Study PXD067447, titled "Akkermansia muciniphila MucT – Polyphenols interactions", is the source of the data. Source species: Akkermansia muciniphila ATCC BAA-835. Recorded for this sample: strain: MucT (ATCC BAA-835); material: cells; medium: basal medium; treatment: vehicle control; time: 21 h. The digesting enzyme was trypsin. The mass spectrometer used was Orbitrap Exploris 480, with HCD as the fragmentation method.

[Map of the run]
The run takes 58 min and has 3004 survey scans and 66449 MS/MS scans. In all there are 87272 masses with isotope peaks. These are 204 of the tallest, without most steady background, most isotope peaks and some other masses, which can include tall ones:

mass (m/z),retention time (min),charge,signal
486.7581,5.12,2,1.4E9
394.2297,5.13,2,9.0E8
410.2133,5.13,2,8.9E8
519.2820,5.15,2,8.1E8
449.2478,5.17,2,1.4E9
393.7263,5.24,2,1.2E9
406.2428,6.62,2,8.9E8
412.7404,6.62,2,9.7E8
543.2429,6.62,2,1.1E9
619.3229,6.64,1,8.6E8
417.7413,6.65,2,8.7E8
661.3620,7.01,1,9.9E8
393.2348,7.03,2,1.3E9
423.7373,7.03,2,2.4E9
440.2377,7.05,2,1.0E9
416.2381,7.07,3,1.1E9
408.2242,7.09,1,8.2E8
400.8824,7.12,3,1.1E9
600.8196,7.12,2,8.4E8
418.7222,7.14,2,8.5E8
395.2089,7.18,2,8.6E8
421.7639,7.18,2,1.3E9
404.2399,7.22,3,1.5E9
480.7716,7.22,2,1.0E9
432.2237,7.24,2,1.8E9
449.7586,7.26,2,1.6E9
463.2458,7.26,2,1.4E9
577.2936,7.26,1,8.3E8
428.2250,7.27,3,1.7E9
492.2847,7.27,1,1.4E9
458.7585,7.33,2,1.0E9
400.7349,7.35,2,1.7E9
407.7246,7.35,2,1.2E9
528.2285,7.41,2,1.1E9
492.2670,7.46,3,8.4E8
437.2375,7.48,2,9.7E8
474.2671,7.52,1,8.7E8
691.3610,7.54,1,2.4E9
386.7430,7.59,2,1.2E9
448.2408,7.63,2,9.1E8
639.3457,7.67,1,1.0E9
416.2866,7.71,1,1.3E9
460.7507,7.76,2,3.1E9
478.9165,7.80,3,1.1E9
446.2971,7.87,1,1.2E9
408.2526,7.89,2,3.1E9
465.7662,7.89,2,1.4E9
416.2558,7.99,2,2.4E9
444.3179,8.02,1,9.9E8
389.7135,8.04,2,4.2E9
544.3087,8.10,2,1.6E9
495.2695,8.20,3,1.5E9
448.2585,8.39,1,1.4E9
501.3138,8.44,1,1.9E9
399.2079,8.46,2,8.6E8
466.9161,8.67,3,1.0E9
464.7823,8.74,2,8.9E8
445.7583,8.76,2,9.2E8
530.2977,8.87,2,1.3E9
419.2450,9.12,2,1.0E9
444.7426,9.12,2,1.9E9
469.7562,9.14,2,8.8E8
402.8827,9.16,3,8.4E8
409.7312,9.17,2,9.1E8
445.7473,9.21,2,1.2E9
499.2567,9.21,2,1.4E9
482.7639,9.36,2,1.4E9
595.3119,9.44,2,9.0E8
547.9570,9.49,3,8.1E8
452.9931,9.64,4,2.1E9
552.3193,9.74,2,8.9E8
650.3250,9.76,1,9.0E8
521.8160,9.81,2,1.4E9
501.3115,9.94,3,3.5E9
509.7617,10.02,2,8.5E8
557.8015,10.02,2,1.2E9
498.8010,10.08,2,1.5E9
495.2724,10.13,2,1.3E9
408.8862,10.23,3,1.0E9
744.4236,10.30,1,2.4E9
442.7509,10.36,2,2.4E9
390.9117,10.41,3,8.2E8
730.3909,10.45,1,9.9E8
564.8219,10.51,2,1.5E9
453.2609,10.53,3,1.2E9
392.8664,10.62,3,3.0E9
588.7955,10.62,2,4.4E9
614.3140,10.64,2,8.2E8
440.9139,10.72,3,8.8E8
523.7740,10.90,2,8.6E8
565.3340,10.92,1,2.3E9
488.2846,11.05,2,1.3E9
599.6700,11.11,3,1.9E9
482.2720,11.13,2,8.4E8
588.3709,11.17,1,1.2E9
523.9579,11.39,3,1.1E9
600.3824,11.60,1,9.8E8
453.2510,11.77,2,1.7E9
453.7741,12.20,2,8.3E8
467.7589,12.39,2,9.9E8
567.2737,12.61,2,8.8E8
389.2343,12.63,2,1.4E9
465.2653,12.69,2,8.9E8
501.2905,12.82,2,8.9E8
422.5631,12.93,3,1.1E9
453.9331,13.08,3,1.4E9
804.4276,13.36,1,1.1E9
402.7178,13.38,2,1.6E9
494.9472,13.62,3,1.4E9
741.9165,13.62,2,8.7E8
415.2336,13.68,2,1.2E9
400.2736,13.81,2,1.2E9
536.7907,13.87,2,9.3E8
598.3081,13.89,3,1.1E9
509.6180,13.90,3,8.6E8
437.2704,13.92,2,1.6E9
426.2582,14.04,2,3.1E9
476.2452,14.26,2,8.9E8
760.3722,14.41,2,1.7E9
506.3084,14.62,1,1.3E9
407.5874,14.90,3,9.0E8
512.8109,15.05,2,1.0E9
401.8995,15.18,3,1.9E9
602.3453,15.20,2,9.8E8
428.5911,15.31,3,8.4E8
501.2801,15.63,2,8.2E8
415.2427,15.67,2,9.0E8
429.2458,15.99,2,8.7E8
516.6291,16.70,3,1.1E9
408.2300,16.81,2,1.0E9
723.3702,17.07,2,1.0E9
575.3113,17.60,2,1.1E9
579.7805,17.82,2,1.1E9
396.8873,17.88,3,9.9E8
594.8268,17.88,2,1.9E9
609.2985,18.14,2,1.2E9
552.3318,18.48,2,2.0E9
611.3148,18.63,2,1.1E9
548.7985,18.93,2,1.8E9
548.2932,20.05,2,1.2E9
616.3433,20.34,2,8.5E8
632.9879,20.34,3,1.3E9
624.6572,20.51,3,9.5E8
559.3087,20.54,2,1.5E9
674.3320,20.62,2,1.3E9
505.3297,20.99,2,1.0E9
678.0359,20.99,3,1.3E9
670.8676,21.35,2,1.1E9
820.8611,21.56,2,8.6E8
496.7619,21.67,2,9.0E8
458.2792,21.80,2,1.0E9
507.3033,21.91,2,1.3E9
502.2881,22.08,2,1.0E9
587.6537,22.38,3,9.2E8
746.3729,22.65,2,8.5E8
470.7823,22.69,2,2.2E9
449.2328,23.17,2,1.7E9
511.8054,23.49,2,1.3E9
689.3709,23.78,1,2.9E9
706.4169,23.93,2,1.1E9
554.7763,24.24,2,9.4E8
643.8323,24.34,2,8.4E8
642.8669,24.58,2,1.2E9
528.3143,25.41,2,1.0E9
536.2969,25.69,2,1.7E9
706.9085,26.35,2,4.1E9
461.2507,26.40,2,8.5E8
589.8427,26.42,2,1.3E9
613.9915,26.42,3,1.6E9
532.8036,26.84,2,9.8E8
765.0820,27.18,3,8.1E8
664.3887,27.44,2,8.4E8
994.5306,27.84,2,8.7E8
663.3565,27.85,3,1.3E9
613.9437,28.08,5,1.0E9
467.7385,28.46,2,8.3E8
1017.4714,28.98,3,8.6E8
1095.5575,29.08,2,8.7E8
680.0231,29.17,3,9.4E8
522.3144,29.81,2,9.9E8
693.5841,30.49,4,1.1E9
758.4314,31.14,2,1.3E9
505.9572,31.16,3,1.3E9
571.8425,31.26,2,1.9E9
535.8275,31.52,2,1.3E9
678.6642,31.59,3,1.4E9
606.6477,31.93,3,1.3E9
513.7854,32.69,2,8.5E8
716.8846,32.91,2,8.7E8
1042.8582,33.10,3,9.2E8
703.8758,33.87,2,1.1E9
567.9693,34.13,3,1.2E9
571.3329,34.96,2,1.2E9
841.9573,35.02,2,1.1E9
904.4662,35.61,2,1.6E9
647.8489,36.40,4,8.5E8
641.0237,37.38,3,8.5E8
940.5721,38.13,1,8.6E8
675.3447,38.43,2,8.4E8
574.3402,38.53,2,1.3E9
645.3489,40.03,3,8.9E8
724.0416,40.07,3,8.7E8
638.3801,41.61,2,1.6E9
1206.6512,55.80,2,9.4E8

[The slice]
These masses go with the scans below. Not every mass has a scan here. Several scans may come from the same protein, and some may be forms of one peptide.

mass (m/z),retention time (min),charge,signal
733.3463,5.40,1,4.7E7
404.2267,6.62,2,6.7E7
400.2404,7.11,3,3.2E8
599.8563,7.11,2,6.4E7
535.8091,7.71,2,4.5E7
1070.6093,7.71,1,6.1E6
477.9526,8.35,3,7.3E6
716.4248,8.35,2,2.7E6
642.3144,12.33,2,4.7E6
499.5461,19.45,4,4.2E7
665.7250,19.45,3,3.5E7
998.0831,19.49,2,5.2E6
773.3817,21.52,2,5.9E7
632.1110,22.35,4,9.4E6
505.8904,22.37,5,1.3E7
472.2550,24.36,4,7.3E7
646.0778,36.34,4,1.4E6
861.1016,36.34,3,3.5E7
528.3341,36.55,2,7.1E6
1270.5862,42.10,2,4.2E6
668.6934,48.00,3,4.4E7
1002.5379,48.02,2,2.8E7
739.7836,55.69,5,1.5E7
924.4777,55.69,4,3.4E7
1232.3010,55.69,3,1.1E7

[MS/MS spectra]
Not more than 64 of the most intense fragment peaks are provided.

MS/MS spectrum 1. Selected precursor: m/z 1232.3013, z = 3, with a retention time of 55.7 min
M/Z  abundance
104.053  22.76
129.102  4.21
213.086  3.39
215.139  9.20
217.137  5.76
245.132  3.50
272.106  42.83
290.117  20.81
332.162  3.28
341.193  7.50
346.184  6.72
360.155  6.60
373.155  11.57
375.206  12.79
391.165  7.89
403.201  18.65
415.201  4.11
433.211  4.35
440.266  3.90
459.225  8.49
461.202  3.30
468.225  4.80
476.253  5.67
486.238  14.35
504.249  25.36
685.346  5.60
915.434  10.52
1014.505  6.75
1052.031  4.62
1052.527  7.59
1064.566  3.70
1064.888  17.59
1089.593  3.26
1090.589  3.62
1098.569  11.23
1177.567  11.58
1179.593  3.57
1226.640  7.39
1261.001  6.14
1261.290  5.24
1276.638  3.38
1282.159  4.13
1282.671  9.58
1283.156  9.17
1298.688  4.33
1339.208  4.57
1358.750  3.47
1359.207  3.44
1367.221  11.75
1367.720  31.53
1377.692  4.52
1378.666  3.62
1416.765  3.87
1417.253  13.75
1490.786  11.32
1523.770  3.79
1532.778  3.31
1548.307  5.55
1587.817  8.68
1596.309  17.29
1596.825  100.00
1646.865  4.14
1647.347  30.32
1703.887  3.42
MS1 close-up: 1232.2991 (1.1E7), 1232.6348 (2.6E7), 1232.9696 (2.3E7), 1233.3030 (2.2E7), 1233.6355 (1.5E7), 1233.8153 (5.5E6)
Candidates, best first:
#1 ASMITPDFVGLTFLVHAGKNFATVYVTENMVGHK	very likely
Ions assigned: 341.193 y3; 440.266 y4; 685.346 y6; 915.434 y8; 1014.505 y9; 1177.567 y10; 1276.638 y11; 1377.692 y12; 1052.031 y19 2+; 1282.159 y23 2+; 1367.221 y25 2+; 1596.309 y29 2+; 1646.865 y30 2+; 290.117 b3; 403.201 b4; 504.249 b5; 129.102 y1-H2O; 1587.817 y29-NH3 2+; 272.106 b3-H2O; 486.238 b5-H2O; 375.206 a4; 476.253 a5; 332.162 int(SMI); 360.155 int(PDF); 433.211 int(SMIT); 459.225 int(PDFV); 461.202 int(TPDF); 104.053 Imm-M; 1052.527 y19 2+ M+1; 1282.671 y23 2+ M+1; 1367.720 y25 2+ M+1

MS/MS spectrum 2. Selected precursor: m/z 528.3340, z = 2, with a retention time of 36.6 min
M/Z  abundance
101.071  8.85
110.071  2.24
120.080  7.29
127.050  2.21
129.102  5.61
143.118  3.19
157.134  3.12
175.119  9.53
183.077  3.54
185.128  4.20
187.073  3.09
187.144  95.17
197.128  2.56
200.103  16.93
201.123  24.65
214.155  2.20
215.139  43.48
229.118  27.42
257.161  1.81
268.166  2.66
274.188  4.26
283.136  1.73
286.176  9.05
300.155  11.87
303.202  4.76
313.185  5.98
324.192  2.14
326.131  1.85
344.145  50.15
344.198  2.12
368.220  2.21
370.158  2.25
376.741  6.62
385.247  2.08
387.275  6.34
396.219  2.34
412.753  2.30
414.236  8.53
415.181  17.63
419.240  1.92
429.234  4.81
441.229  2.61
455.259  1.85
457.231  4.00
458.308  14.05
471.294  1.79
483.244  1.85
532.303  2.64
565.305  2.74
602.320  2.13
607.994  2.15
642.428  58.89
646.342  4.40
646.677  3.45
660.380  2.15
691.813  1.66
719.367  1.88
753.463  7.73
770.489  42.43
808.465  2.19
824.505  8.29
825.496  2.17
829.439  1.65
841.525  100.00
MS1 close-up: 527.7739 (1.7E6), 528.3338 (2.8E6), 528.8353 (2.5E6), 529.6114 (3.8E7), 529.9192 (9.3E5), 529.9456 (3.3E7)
Candidates, best first:
#1 TLAQIAALVR	near certain
Ions assigned: 175.119 y1; 274.188 y2; 387.275 y3; 458.308 y4; 642.428 y6; 770.489 y7; 841.525 y8; 215.139 b2; 286.176 b3; 414.236 b4; 257.161 y2-NH3; 753.463 y7-NH3; 824.505 y8-NH3; 412.753 y8-NH3 2+; 197.128 b2-H2O; 268.166 b3-H2O; 187.144 a2; 157.134 int(LA-CO); 185.128 int(LA); 200.103 int(AQ); 313.185 int(LAQ); 101.071 Imm-Q

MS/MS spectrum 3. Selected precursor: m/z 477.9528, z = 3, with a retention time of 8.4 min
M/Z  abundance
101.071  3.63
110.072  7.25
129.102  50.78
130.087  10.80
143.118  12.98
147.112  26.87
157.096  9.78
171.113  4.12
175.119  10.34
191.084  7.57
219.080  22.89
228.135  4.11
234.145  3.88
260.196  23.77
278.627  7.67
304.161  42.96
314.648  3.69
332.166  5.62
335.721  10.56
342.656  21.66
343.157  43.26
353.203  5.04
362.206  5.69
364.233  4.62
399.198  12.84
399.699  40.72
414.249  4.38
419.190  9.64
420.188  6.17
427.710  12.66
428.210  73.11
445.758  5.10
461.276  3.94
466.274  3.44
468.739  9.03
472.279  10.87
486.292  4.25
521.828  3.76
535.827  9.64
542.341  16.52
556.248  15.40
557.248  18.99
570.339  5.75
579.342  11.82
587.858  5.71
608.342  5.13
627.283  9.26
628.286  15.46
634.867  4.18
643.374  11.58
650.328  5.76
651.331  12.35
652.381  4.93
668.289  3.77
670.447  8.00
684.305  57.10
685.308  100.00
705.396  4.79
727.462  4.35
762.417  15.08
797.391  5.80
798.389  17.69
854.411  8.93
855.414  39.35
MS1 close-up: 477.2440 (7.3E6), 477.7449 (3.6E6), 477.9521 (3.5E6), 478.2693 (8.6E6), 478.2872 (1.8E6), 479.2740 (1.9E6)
Candidates, best first:
#1 GRSLKKGPFVSQK	near certain
Ions assigned: 147.112 y1; 362.206 y3; 461.276 y4; 608.342 y5; 705.396 y6; 353.203 y6 2+; 762.417 y7; 445.758 y8 2+; 414.249 b4; 542.341 b5; 670.447 b6; 335.721 b6 2+; 727.462 b7; 364.233 b7 2+; 486.292 b9 2+; 535.827 b10 2+; 579.342 b11 2+; 643.374 b12 2+; 129.102 y1-H2O; 130.087 y1-NH3; 570.339 b11-H2O 2+; 634.867 b12-NH3 2+; 472.279 precursor-NH3 3+; 101.071 Imm-Q
Probable co-eluting peptide: VGIGAHDER, charge 2, m/z 477.24; its peaks: 157.096 b2; 175.119 y1; 304.161 y2; 419.190 y3; 556.248 y4; 627.283 y5; 650.328 b7; 684.305 y6; 797.391 y7; 854.411 y8

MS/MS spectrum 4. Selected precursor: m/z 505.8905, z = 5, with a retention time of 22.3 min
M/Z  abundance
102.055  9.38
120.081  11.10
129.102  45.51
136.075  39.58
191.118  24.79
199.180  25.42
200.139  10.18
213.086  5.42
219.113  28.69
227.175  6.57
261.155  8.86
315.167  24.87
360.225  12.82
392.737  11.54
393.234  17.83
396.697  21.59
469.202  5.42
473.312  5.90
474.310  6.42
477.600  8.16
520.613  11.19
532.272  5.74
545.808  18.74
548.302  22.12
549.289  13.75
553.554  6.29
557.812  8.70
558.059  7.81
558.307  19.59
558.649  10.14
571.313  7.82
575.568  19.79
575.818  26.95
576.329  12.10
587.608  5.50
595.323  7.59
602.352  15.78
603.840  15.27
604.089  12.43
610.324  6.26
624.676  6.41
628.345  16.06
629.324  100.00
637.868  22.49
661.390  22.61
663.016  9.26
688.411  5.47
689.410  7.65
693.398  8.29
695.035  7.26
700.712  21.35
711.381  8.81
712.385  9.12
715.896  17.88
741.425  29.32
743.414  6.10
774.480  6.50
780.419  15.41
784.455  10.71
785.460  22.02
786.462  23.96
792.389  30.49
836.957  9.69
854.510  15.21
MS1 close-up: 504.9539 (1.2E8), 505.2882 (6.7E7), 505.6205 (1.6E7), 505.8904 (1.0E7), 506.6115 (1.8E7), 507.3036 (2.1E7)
Candidates, best first:
#1 LLAKIDAQLESGDRKPIKTWSR	very likely
Ions assigned: 715.896 y12 2+; 477.600 y12 3+; 780.419 y13 2+; 520.613 y13 3+; 836.957 y14 2+; 558.307 y14 3+; 624.676 y16 3+; 663.016 y17 3+; 700.712 y18 3+; 743.414 y19 3+; 227.175 b2; 693.398 b19 3+; 199.180 a2; 102.055 Imm-E
Probable co-eluting peptide: VRVDGTLLLSADKK, charge 3, m/z 505.64; its peaks: 548.302 y5; 628.345 b6; 661.390 y6; 741.425 b7; 854.510 b8

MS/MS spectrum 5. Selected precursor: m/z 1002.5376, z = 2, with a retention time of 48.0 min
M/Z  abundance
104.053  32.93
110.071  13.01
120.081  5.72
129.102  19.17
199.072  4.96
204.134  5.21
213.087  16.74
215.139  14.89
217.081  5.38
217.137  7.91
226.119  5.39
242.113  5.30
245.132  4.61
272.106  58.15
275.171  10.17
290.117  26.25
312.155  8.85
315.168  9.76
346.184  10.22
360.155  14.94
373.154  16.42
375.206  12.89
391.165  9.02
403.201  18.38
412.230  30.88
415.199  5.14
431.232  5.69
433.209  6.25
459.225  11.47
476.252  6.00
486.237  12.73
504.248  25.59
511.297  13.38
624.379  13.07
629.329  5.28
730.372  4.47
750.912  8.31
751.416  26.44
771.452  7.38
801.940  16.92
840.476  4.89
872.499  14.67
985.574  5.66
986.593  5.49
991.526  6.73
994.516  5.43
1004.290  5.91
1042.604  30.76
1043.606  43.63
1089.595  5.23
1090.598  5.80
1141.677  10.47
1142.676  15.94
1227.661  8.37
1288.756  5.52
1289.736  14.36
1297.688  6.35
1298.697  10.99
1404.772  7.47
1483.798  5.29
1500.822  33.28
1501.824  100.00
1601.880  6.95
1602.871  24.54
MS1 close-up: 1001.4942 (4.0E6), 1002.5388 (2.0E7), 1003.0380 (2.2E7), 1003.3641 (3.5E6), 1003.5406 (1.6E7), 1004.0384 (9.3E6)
Against scan 1, this peptide measures about 1690.82 Da lighter. Recurring here: that scan's b3, b4 and b5. Shifted by that mass, divided by the ion's charge: that scan's y29 2+ to 750.912 (y14 2+ here).
Candidates, best first:
#1 ASMITPDFVGLTFLVHAGK	near certain
Ions assigned: 204.134 y2; 275.171 y3; 412.230 y4; 511.297 y5; 624.379 y6; 771.452 y7; 872.499 y8; 985.574 y9; 1042.604 y10; 1141.677 y11; 1500.822 y14; 750.912 y14 2+; 1601.880 y15; 290.117 b3; 403.201 b4; 504.248 b5; 129.102 y1-H2O; 1483.798 y14-NH3; 272.106 b3-H2O; 486.237 b5-H2O; 375.206 a4; 476.252 a5; 213.087 int(PD); 215.139 int(IT); 217.137 int(MI-CO); 245.132 int(MI); 360.155 int(PDF); 433.209 int(SMIT); 459.225 int(PDFV); 629.329 int(PDFVGL); 104.053 Imm-M; 110.071 Imm-H; 120.081 Imm-F

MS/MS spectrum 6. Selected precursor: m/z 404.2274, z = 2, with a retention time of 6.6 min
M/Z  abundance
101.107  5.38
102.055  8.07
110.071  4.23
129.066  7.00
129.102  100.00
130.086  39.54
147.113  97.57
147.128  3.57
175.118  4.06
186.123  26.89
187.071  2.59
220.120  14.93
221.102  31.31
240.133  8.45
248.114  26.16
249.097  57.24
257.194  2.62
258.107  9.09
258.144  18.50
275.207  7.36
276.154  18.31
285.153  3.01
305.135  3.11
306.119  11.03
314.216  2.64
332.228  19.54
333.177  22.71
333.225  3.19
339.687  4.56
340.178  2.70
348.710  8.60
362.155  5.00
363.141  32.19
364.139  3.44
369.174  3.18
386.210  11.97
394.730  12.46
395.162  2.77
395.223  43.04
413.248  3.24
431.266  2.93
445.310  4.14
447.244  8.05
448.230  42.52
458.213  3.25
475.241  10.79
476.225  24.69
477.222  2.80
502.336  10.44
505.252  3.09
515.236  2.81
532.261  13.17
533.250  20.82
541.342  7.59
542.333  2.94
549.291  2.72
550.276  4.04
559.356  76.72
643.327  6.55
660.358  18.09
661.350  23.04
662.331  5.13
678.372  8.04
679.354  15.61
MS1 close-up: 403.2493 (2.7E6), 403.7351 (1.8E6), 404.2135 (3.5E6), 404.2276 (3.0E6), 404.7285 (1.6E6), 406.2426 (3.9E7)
Candidates, best first:
#1 [-17.0265]-QHGGIGKK	near certain
Ions assigned: 147.113 y1; 275.207 y2; 332.228 y3; 445.310 y4; 502.336 y5; 559.356 y6; 348.710 y7 2+; 249.097 b2; 306.119 b3; 363.141 b4; 476.225 b5; 533.250 b6; 129.102 y1-H2O; 130.086 y1-NH3; 257.194 y2-H2O; 314.216 y3-H2O; 542.333 y6-NH3; 458.213 b5-H2O; 515.236 b6-H2O; 643.327 b7-H2O; 221.102 a2; 448.230 a5; 505.252 a6; 395.223 precursor-H2O 2+; 186.123 int(GK); 285.153 int(GGIG); 101.107 Imm-K; 110.071 Imm-H

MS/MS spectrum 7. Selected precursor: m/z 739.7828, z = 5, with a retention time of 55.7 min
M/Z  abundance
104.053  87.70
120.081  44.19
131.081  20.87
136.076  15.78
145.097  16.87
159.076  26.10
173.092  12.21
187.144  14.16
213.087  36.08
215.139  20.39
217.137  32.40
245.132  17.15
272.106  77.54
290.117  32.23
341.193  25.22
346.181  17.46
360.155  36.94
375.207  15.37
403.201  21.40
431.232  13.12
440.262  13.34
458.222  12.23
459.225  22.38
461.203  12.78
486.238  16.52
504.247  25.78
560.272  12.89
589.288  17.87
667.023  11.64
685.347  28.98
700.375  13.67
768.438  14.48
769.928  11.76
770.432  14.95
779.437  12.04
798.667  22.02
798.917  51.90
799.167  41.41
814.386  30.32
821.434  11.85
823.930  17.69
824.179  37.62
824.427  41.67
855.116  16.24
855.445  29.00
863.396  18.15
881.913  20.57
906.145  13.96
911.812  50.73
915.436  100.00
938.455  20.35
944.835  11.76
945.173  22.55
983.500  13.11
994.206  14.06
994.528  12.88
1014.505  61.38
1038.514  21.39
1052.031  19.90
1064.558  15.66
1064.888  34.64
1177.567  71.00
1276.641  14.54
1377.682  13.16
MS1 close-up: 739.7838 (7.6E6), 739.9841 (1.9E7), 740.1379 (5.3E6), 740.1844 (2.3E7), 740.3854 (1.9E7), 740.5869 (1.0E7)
Same neutral mass as scan 1, in a different charge state and at about the same time. The peaks in common include scan 1's y4, y6, y8, y9, y10, y11, y12 and y19 2+.
Candidates, best first:
#1 ASMITPDFVGLTFLVHAGKNFATVYVTENMVGHK	near certain
Ions assigned: 341.193 y3; 440.262 y4; 685.347 y6; 814.386 y7; 915.436 y8; 458.222 y8 2+; 1014.505 y9; 1177.567 y10; 589.288 y10 2+; 1276.641 y11; 1377.682 y12; 983.500 y18 2+; 1052.031 y19 2+; 821.434 y22 3+; 855.116 y23 3+; 911.812 y25 3+; 944.835 y26 3+; 1064.558 y29 3+; 159.076 b2; 290.117 b3; 403.201 b4; 504.247 b5; 863.396 b8; 272.106 b3-H2O; 486.238 b5-H2O; 131.081 a2; 375.207 a4; 145.097 int(AT-CO); 173.092 int(AT); 187.144 int(IT-CO); 213.087 int(PD); 215.139 int(IT); 217.137 int(MI-CO); 245.132 int(MI); 346.181 int(MIT); 360.155 int(PDF); 459.225 int(PDFV); 461.203 int(TPDF); 104.053 Imm-M; 120.081 Imm-F; 136.076 Imm-Y; 855.445 y23 3+ M+1; 945.173 y26 3+ M+1; 1064.888 y29 3+ M+1

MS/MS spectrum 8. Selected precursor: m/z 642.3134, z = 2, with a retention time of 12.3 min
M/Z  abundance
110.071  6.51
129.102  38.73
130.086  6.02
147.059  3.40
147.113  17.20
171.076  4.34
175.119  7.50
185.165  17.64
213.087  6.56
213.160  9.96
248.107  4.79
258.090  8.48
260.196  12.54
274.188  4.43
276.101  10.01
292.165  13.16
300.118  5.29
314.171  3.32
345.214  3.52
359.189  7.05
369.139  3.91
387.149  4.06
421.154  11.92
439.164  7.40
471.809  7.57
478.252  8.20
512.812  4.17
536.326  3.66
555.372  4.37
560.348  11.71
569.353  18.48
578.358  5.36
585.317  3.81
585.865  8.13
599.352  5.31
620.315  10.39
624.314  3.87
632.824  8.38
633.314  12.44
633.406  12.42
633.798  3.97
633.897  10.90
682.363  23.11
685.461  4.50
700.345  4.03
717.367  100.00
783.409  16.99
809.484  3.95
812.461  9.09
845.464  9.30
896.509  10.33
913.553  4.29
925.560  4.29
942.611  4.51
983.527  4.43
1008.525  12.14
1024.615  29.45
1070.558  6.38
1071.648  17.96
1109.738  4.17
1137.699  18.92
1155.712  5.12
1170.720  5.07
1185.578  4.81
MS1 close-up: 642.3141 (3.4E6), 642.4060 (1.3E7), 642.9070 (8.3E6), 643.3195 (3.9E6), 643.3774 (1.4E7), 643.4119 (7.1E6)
Candidates, best first:
#1 C[+71.0371]TYKPPYQGR	likely
Ions assigned: 175.119 y1; 620.315 y5; 717.367 y6; 359.189 y6 2+; 845.464 y7; 1008.525 y8; 276.101 b2; 439.164 b3; 700.345 y6-NH3; 258.090 b2-H2O; 421.154 b3-H2O; 147.059 a1; 248.107 a2; 633.798 precursor-NH3 2+

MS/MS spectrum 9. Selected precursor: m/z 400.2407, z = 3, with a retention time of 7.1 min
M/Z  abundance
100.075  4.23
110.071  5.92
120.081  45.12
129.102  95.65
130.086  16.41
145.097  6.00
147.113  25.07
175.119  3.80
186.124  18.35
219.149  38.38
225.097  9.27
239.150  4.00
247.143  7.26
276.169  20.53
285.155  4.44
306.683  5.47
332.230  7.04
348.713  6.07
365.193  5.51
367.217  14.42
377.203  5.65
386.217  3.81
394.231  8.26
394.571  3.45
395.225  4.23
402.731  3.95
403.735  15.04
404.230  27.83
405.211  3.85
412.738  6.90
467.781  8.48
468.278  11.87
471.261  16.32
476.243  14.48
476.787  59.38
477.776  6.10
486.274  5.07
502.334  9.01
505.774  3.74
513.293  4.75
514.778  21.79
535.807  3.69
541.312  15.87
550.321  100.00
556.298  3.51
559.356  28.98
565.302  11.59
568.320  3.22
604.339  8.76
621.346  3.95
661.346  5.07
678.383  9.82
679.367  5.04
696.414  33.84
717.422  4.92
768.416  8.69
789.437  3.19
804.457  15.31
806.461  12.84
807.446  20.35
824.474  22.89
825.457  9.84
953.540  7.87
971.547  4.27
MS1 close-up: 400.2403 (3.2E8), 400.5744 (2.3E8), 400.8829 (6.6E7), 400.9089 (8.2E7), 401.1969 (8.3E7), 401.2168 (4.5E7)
Against scan 6, the neutral mass is about 391.26 Da heavier. Recurring here: that scan's y1, y3, y5, y6 and y7 2+.
Candidates, best first:
#1 VFKQHGGIGKK	near certain
Ions assigned: 147.113 y1; 332.230 y3; 502.334 y5; 559.356 y6; 696.414 y7; 348.713 y7 2+; 824.474 y8; 412.738 y8 2+; 476.787 y9 2+; 550.321 y10 2+; 367.217 y10 3+; 247.143 b2; 129.102 y1-H2O; 130.086 y1-NH3; 807.446 y8-NH3; 404.230 y8-NH3 2+; 468.278 y9-NH3 2+; 486.274 b4-NH3; 679.367 b6-H2O; 219.149 a2; 186.124 int(GK); 276.169 int(FK); 285.155 int(GGIG); 365.193 int(HGGI); 110.071 Imm-H; 120.081 Imm-F
Probable co-eluting peptide: ATSHSLKAETR, charge 3, m/z 400.88; its peaks: 175.119 y1; 405.211 y3; 476.243 y4; 604.339 y5; 717.422 y6; 804.457 y7

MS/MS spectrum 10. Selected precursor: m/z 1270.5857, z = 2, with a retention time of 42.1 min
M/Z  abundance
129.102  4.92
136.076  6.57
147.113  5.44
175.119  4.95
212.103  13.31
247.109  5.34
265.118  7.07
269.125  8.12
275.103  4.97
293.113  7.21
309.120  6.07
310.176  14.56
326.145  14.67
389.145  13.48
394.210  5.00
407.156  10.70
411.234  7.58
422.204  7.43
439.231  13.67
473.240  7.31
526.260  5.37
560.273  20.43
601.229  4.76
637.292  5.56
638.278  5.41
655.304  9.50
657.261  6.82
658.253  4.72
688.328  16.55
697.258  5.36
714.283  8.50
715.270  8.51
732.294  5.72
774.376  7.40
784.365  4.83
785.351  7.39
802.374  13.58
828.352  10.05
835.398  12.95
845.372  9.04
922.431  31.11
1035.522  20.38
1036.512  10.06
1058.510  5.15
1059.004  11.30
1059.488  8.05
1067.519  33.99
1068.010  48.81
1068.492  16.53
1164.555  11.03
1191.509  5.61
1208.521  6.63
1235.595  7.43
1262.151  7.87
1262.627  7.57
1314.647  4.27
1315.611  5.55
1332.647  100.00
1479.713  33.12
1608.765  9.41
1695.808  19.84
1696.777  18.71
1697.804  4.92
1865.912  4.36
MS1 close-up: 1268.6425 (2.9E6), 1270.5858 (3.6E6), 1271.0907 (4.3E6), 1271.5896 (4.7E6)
Candidates, best first:
#1 EYNPNGGLSEFPAELSFQSYYK	near certain
Ions assigned: 147.113 y1; 310.176 y2; 473.240 y3; 560.273 y4; 688.328 y5; 835.398 y6; 922.431 y7; 1035.522 y8; 1164.555 y9; 1235.595 y10; 1332.647 y11; 1479.713 y12; 1608.765 y13; 1695.808 y14; 1865.912 y16; 1067.519 y19 2+; 293.113 b2; 407.156 b3; 732.294 b7; 845.372 b8; 1208.521 b11; 129.102 y1-H2O; 1314.647 y11-H2O; 1315.611 y11-NH3; 1058.510 y19-H2O 2+; 1059.004 y19-NH3 2+; 275.103 b2-H2O; 389.145 b3-H2O; 601.229 b5-NH3; 657.261 b6-H2O; 658.253 b6-NH3; 714.283 b7-H2O; 715.270 b7-NH3; 828.352 b8-NH3; 1191.509 b11-NH3; 265.118 a2; 212.103 int(NP); 269.125 int(PNG); 326.145 int(NPN); 439.231 int(PNGGL); 526.260 int(PNGGLS); 136.076 Imm-Y

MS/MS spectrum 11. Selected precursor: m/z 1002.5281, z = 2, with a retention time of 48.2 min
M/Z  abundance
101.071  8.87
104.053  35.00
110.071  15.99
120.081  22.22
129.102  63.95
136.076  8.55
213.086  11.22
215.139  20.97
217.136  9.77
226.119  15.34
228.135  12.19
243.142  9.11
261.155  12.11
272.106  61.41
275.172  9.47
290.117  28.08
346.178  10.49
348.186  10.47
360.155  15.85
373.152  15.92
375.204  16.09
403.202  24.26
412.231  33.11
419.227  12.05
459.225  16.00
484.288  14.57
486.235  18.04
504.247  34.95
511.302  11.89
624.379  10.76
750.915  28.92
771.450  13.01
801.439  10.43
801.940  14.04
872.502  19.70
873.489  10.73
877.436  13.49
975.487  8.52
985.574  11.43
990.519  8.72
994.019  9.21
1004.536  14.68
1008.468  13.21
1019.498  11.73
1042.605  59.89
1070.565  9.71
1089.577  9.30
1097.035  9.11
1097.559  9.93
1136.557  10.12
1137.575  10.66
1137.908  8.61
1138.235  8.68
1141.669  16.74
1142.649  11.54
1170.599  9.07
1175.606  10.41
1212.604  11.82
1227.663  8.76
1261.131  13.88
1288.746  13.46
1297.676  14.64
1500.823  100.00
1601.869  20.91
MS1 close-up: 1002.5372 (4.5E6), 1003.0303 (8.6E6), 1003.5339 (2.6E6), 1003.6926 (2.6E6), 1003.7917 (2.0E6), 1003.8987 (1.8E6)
The same precursor as scan 5 and at about the same time. Shared peaks include that scan's y7, y8, y9, y10, y11, y14, y14 2+ and y15.
Candidates, best first:
#1 ASMITPDFVGLTFLVHAGK	very likely
Ions assigned: 275.172 y3; 412.231 y4; 511.302 y5; 624.379 y6; 771.450 y7; 872.502 y8; 985.574 y9; 1042.605 y10; 1141.669 y11; 1288.746 y12; 1500.823 y14; 750.915 y14 2+; 1601.869 y15; 801.439 y15 2+; 290.117 b3; 403.202 b4; 504.247 b5; 1019.498 b10; 129.102 y1-H2O; 484.288 y9-H2O 2+; 272.106 b3-H2O; 486.235 b5-H2O; 375.204 a4; 994.019 precursor-NH3 2+; 213.086 int(PD); 215.139 int(IT); 346.178 int(MIT); 360.155 int(PDF); 419.227 int(GLTF); 459.225 int(PDFV); 104.053 Imm-M; 110.071 Imm-H; 120.081 Imm-F; 801.940 y15 2+ M+1

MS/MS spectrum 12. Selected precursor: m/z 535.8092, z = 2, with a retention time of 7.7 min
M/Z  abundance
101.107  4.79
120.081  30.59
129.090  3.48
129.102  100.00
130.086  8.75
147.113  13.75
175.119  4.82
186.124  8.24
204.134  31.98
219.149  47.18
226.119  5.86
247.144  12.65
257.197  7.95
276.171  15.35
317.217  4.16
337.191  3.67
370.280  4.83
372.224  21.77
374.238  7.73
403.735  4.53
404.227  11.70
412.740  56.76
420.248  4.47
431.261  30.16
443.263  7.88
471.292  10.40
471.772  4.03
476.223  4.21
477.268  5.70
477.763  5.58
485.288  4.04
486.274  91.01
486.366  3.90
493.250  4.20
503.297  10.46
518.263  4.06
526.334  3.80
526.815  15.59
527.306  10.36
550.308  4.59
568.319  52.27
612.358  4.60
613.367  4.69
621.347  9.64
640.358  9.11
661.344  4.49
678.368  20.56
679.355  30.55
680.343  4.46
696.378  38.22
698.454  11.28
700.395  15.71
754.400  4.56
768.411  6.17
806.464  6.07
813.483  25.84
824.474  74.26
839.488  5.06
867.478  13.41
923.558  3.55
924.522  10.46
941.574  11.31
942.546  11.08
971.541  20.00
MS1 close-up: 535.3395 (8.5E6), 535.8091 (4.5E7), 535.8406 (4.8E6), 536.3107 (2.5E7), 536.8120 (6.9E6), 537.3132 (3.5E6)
Relative to scan 9, the neutral mass is about 128.10 Da lighter. Shared peaks include that scan's b2 and y1. Shifted by that mass: that scan's y3 to 204.134 (y2 here), y5 to 374.238 (y4 here), y6 to 431.261 (y5 here), y7 to 568.319 (y6 here), y8 to 696.378 (y7 here).
Candidates, best first:
#1 VFKQHGGIGK	near certain
Ions assigned: 147.113 y1; 204.134 y2; 317.217 y3; 374.238 y4; 431.261 y5; 568.319 y6; 696.378 y7; 824.474 y8; 412.740 y8 2+; 971.541 y9; 486.274 y9 2+; 247.144 b2; 503.297 b4; 640.358 b5; 754.400 b7; 867.478 b8; 129.102 y1-H2O; 130.086 y1-NH3; 186.124 y2-H2O; 404.227 y8-NH3 2+; 477.763 y9-NH3 2+; 485.288 b4-H2O; 219.149 a2; 612.358 a5; 839.488 a8; 276.171 int(FK); 101.107 Imm-K; 120.081 Imm-F
Probable co-eluting peptide: KKLSGIAPQK, charge 2, m/z 535.34; its peaks: 257.197 b2; 370.280 b3; 372.224 y3; 443.263 y4; 613.367 y6; 698.454 b7; 700.395 y7; 813.483 y8; 941.574 y9

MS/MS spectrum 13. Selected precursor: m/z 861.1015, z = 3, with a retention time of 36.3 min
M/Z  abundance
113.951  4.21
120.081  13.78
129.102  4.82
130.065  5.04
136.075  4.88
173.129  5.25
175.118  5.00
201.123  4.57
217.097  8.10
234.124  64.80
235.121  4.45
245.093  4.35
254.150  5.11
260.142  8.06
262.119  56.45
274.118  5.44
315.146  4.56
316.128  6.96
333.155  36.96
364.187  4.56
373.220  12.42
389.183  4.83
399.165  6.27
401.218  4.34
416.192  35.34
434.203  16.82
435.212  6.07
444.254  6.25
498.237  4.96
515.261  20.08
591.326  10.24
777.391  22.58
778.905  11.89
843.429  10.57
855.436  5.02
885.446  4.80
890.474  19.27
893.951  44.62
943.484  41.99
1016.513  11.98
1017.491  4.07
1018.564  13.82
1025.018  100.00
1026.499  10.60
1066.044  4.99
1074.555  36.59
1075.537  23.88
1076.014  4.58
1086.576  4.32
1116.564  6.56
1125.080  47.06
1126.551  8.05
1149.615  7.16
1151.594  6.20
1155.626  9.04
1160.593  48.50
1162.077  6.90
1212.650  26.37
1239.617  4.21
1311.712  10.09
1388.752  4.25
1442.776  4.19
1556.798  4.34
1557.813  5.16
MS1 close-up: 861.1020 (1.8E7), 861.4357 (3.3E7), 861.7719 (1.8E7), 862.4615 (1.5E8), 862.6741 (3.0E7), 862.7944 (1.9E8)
Candidates, best first:
#1 NFATVYVTENMVGHKLGEFAPTR	near certain
Ions assigned: 175.118 y1; 373.220 y3; 444.254 y4; 591.326 y5; 777.391 y7; 890.474 y8; 1018.564 y9; 1155.626 y10; 1212.650 y11; 1311.712 y12; 1556.798 y14; 778.905 y14 2+; 843.429 y15 2+; 893.951 y16 2+; 943.484 y17 2+; 1025.018 y18 2+; 1074.555 y19 2+; 1125.080 y20 2+; 1160.593 y21 2+; 262.119 b2; 333.155 b3; 434.203 b4; 885.446 y16-NH3 2+; 1016.513 y18-NH3 2+; 1066.044 y19-NH3 2+; 1116.564 y20-NH3 2+; 1151.594 y21-H2O 2+; 245.093 b2-NH3; 315.146 b3-H2O; 316.128 b3-NH3; 416.192 b4-H2O; 515.261 b5-H2O; 234.124 a2; 855.436 precursor-NH3 3+; 173.129 int(TV-CO); 201.123 int(TV); 364.187 int(TVY); 120.081 Imm-F; 136.075 Imm-Y; 1557.813 y14 M+1

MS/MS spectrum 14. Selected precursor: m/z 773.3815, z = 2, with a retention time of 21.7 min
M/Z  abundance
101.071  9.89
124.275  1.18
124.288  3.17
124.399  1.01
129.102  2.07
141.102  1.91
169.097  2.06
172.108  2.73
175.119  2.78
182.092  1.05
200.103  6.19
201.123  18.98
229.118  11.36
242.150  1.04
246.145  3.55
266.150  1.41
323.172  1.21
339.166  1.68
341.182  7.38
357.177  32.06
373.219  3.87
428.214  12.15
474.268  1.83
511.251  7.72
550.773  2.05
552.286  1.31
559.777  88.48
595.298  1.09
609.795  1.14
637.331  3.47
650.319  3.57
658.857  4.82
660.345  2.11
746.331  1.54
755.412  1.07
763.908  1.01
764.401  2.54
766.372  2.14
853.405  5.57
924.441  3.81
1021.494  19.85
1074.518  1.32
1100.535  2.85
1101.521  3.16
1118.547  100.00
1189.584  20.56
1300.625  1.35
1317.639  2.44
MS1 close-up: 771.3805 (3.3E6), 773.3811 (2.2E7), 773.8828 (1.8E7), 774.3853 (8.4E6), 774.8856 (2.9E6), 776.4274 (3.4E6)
Candidates, best first:
#1 DIQAPPASEYTPTR	near certain
Ions assigned: 175.119 y1; 373.219 y3; 474.268 y4; 637.331 y5; 766.372 y6; 853.405 y7; 924.441 y8; 1021.494 y9; 511.251 y9 2+; 1118.547 y10; 559.777 y10 2+; 1189.584 y11; 595.298 y11 2+; 1317.639 y12; 229.118 b2; 357.177 b3; 428.214 b4; 1100.535 y10-H2O; 1101.521 y10-NH3; 550.773 y10-H2O 2+; 1300.625 y12-NH3; 650.319 y12-H2O 2+; 339.166 b3-H2O; 201.123 a2; 141.102 int(AP-CO); 169.097 int(AP); 172.108 int(QA-CO); 200.103 int(QA); 242.150 int(IQ); 266.150 int(APP); 101.071 Imm-Q

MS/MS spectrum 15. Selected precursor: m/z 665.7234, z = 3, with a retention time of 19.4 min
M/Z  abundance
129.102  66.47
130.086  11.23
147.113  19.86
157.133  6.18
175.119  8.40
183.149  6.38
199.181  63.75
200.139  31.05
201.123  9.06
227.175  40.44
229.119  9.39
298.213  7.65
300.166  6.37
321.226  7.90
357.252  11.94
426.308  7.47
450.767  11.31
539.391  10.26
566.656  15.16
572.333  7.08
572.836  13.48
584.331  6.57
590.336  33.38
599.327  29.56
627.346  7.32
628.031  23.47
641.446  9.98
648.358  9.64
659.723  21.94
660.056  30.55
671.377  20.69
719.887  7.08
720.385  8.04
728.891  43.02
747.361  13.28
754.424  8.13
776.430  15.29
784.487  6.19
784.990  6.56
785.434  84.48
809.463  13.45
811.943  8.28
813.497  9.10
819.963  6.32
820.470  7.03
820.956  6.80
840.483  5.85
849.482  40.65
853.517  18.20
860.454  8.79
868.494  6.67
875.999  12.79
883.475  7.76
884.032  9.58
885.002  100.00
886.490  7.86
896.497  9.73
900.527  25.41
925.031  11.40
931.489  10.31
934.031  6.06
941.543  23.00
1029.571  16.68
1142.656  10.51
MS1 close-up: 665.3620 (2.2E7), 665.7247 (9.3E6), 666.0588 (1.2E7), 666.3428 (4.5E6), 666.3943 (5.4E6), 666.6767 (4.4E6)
Against scan 4, this peptide measures about 530.27 Da lighter. The peaks in common include that scan's b2. Shifted by that mass, divided by the ion's charge: scan 4's y12 2+ to 450.767 (y8 2+ here), y19 3+ to 566.656 (y15 3+ here).
Candidates, best first:
#1 LLAKIDAQLESGDRKPIK	near certain
Ions assigned: 147.113 y1; 357.252 y3; 641.446 y5; 321.226 y5 2+; 813.497 y7; 900.527 y8; 450.767 y8 2+; 1029.571 y9; 1142.656 y10; 671.377 y12 2+; 728.891 y13 2+; 785.434 y14 2+; 849.482 y15 2+; 566.656 y15 3+; 885.002 y16 2+; 590.336 y16 3+; 941.543 y17 2+; 628.031 y17 3+; 227.175 b2; 298.213 b3; 426.308 b4; 539.391 b5; 853.517 b8; 819.963 b15 2+; 868.494 b16 2+; 925.031 b17 2+; 129.102 y1-H2O; 130.086 y1-NH3; 627.346 y11-NH3 2+; 719.887 y13-H2O 2+; 720.385 y13-NH3 2+; 776.430 y14-H2O 2+; 840.483 y15-H2O 2+; 875.999 y16-H2O 2+; 199.181 a2; 659.723 precursor-H2O 3+; 660.056 precursor-NH3 3+; 200.139 int(AK); 201.123 int(ID-CO); 229.119 int(ID); 820.470 b15 2+ M+1

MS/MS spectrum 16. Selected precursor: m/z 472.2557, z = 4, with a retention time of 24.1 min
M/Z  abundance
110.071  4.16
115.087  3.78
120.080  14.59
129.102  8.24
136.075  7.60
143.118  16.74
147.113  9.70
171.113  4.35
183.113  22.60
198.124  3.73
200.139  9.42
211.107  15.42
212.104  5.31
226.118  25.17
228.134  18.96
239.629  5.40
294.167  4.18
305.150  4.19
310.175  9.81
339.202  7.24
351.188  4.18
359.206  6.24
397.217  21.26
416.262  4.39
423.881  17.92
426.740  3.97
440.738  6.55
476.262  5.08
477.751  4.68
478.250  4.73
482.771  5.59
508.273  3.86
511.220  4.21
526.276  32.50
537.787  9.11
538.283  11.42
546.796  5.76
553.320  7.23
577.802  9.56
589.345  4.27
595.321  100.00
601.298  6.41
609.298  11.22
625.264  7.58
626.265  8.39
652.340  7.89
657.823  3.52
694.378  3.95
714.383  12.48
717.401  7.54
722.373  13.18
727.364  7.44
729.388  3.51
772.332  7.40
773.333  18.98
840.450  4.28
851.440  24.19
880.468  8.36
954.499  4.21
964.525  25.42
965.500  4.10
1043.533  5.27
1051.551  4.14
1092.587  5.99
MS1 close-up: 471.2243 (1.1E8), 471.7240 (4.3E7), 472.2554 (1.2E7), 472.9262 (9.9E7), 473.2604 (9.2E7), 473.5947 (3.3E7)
Candidates, best first: none found
A peptide near this m/z would explain some peaks: LNPQIHLQYYK, charge 3, m/z 472.93; its peaks: 147.113 y1; 228.134 b2; 310.175 y2; 601.298 y4; 714.383 y5; 851.440 y6; 964.525 y7; 1092.587 y8

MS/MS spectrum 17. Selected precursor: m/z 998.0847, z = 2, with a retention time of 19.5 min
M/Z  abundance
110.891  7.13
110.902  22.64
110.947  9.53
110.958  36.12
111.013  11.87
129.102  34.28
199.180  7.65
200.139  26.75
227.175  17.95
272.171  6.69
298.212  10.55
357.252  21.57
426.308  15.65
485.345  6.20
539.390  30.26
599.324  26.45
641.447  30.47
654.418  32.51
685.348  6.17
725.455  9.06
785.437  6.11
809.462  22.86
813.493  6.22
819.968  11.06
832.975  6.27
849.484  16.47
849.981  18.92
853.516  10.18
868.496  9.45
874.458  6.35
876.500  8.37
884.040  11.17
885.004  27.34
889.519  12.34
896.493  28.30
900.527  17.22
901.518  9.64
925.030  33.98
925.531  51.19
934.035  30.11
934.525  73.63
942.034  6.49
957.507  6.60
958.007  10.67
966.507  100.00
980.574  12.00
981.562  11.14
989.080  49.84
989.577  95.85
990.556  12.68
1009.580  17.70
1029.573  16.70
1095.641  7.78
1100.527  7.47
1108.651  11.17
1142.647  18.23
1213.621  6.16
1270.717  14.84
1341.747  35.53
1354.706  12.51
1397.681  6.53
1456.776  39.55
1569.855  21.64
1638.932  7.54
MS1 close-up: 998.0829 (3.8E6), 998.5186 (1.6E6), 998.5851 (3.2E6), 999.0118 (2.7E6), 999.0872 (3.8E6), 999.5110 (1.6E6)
Same neutral mass as scan 15, in a different charge state and at about the same time. The peaks in common include scan 15's y5, y7, y8, y9, y10, y14 2+, y15 2+ and y16 2+.
Candidates, best first:
#1 LLAKIDAQLESGDRKPIK	near certain
Ions assigned: 357.252 y3; 485.345 y4; 641.447 y5; 813.493 y7; 900.527 y8; 1029.573 y9; 1142.647 y10; 1270.717 y11; 1341.747 y12; 1456.776 y13; 1569.855 y14; 785.437 y14 2+; 849.484 y15 2+; 885.004 y16 2+; 227.175 b2; 298.212 b3; 426.308 b4; 539.390 b5; 654.418 b6; 725.455 b7; 853.516 b8; 1095.641 b10; 1354.706 b13; 1638.932 b15; 819.968 b15 2+; 868.496 b16 2+; 925.030 b17 2+; 129.102 y1-H2O; 876.500 y16-NH3 2+; 199.180 a2; 989.080 precursor-H2O 2+; 989.577 precursor-NH3 2+; 200.139 int(AK); 849.981 y15 2+ M+1; 925.531 b17 2+ M+1

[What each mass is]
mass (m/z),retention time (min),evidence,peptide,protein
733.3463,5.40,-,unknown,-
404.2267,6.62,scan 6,[-17.0265]-QHGGIGKK,rpsS
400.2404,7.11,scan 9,VFKQHGGIGKK,rpsS
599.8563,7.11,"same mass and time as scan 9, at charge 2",VFKQHGGIGKK,rpsS
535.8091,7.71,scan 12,VFKQHGGIGK,rpsS
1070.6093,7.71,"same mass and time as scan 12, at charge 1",VFKQHGGIGK,rpsS
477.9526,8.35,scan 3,GRSLKKGPFVSQK,rpsS
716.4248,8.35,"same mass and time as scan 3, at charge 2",GRSLKKGPFVSQK,rpsS
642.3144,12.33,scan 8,C[+71.0371]TYKPPYQGR (uncertain),"Exosortase system-associated protein, TIGR04073 family (B2UQ93), if the peptide is right"
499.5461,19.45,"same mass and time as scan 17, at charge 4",LLAKIDAQLESGDRKPIK,rpsS
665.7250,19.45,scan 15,LLAKIDAQLESGDRKPIK,rpsS
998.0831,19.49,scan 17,LLAKIDAQLESGDRKPIK,rpsS
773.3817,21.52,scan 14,DIQAPPASEYTPTR,"Exosortase system-associated protein, TIGR04073 family (B2UQ93)"
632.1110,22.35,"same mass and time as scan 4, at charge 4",LLAKIDAQLESGDRKPIKTWSR,rpsS
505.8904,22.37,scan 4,LLAKIDAQLESGDRKPIKTWSR,rpsS
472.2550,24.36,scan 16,unknown,-
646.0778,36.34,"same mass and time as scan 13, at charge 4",NFATVYVTENMVGHKLGEFAPTR,rpsS
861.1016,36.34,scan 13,NFATVYVTENMVGHKLGEFAPTR,rpsS
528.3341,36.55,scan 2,TLAQIAALVR,DUF4391 domain-containing protein (B2ULF4)
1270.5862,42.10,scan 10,EYNPNGGLSEFPAELSFQSYYK,"Exosortase system-associated protein, TIGR04073 family (B2UQ93)"
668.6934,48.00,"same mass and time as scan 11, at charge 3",ASMITPDFVGLTFLVHAGK,rpsS
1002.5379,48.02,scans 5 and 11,ASMITPDFVGLTFLVHAGK,rpsS
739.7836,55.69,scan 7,ASMITPDFVGLTFLVHAGKNFATVYVTENMVGHK,rpsS
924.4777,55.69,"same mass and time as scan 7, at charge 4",ASMITPDFVGLTFLVHAGKNFATVYVTENMVGHK,rpsS
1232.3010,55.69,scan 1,ASMITPDFVGLTFLVHAGKNFATVYVTENMVGHK,rpsS

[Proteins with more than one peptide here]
- Scans 1, 3, 4, 5, 6, 7, 9, 11, 12, 13, 15 and 17: 9 peptides of Small ribosomal subunit protein uS19 (rpsS, B2UMT6). These scans cover residues 2-89 of its 89 residues.
- Scans 10 and 14: 2 peptides of Exosortase system-associated protein, TIGR04073 family (Amuc_0794, B2UQ93). These scans cover residues 21-34 and 116-137 of its 144 residues. Scan 8 may belong here too.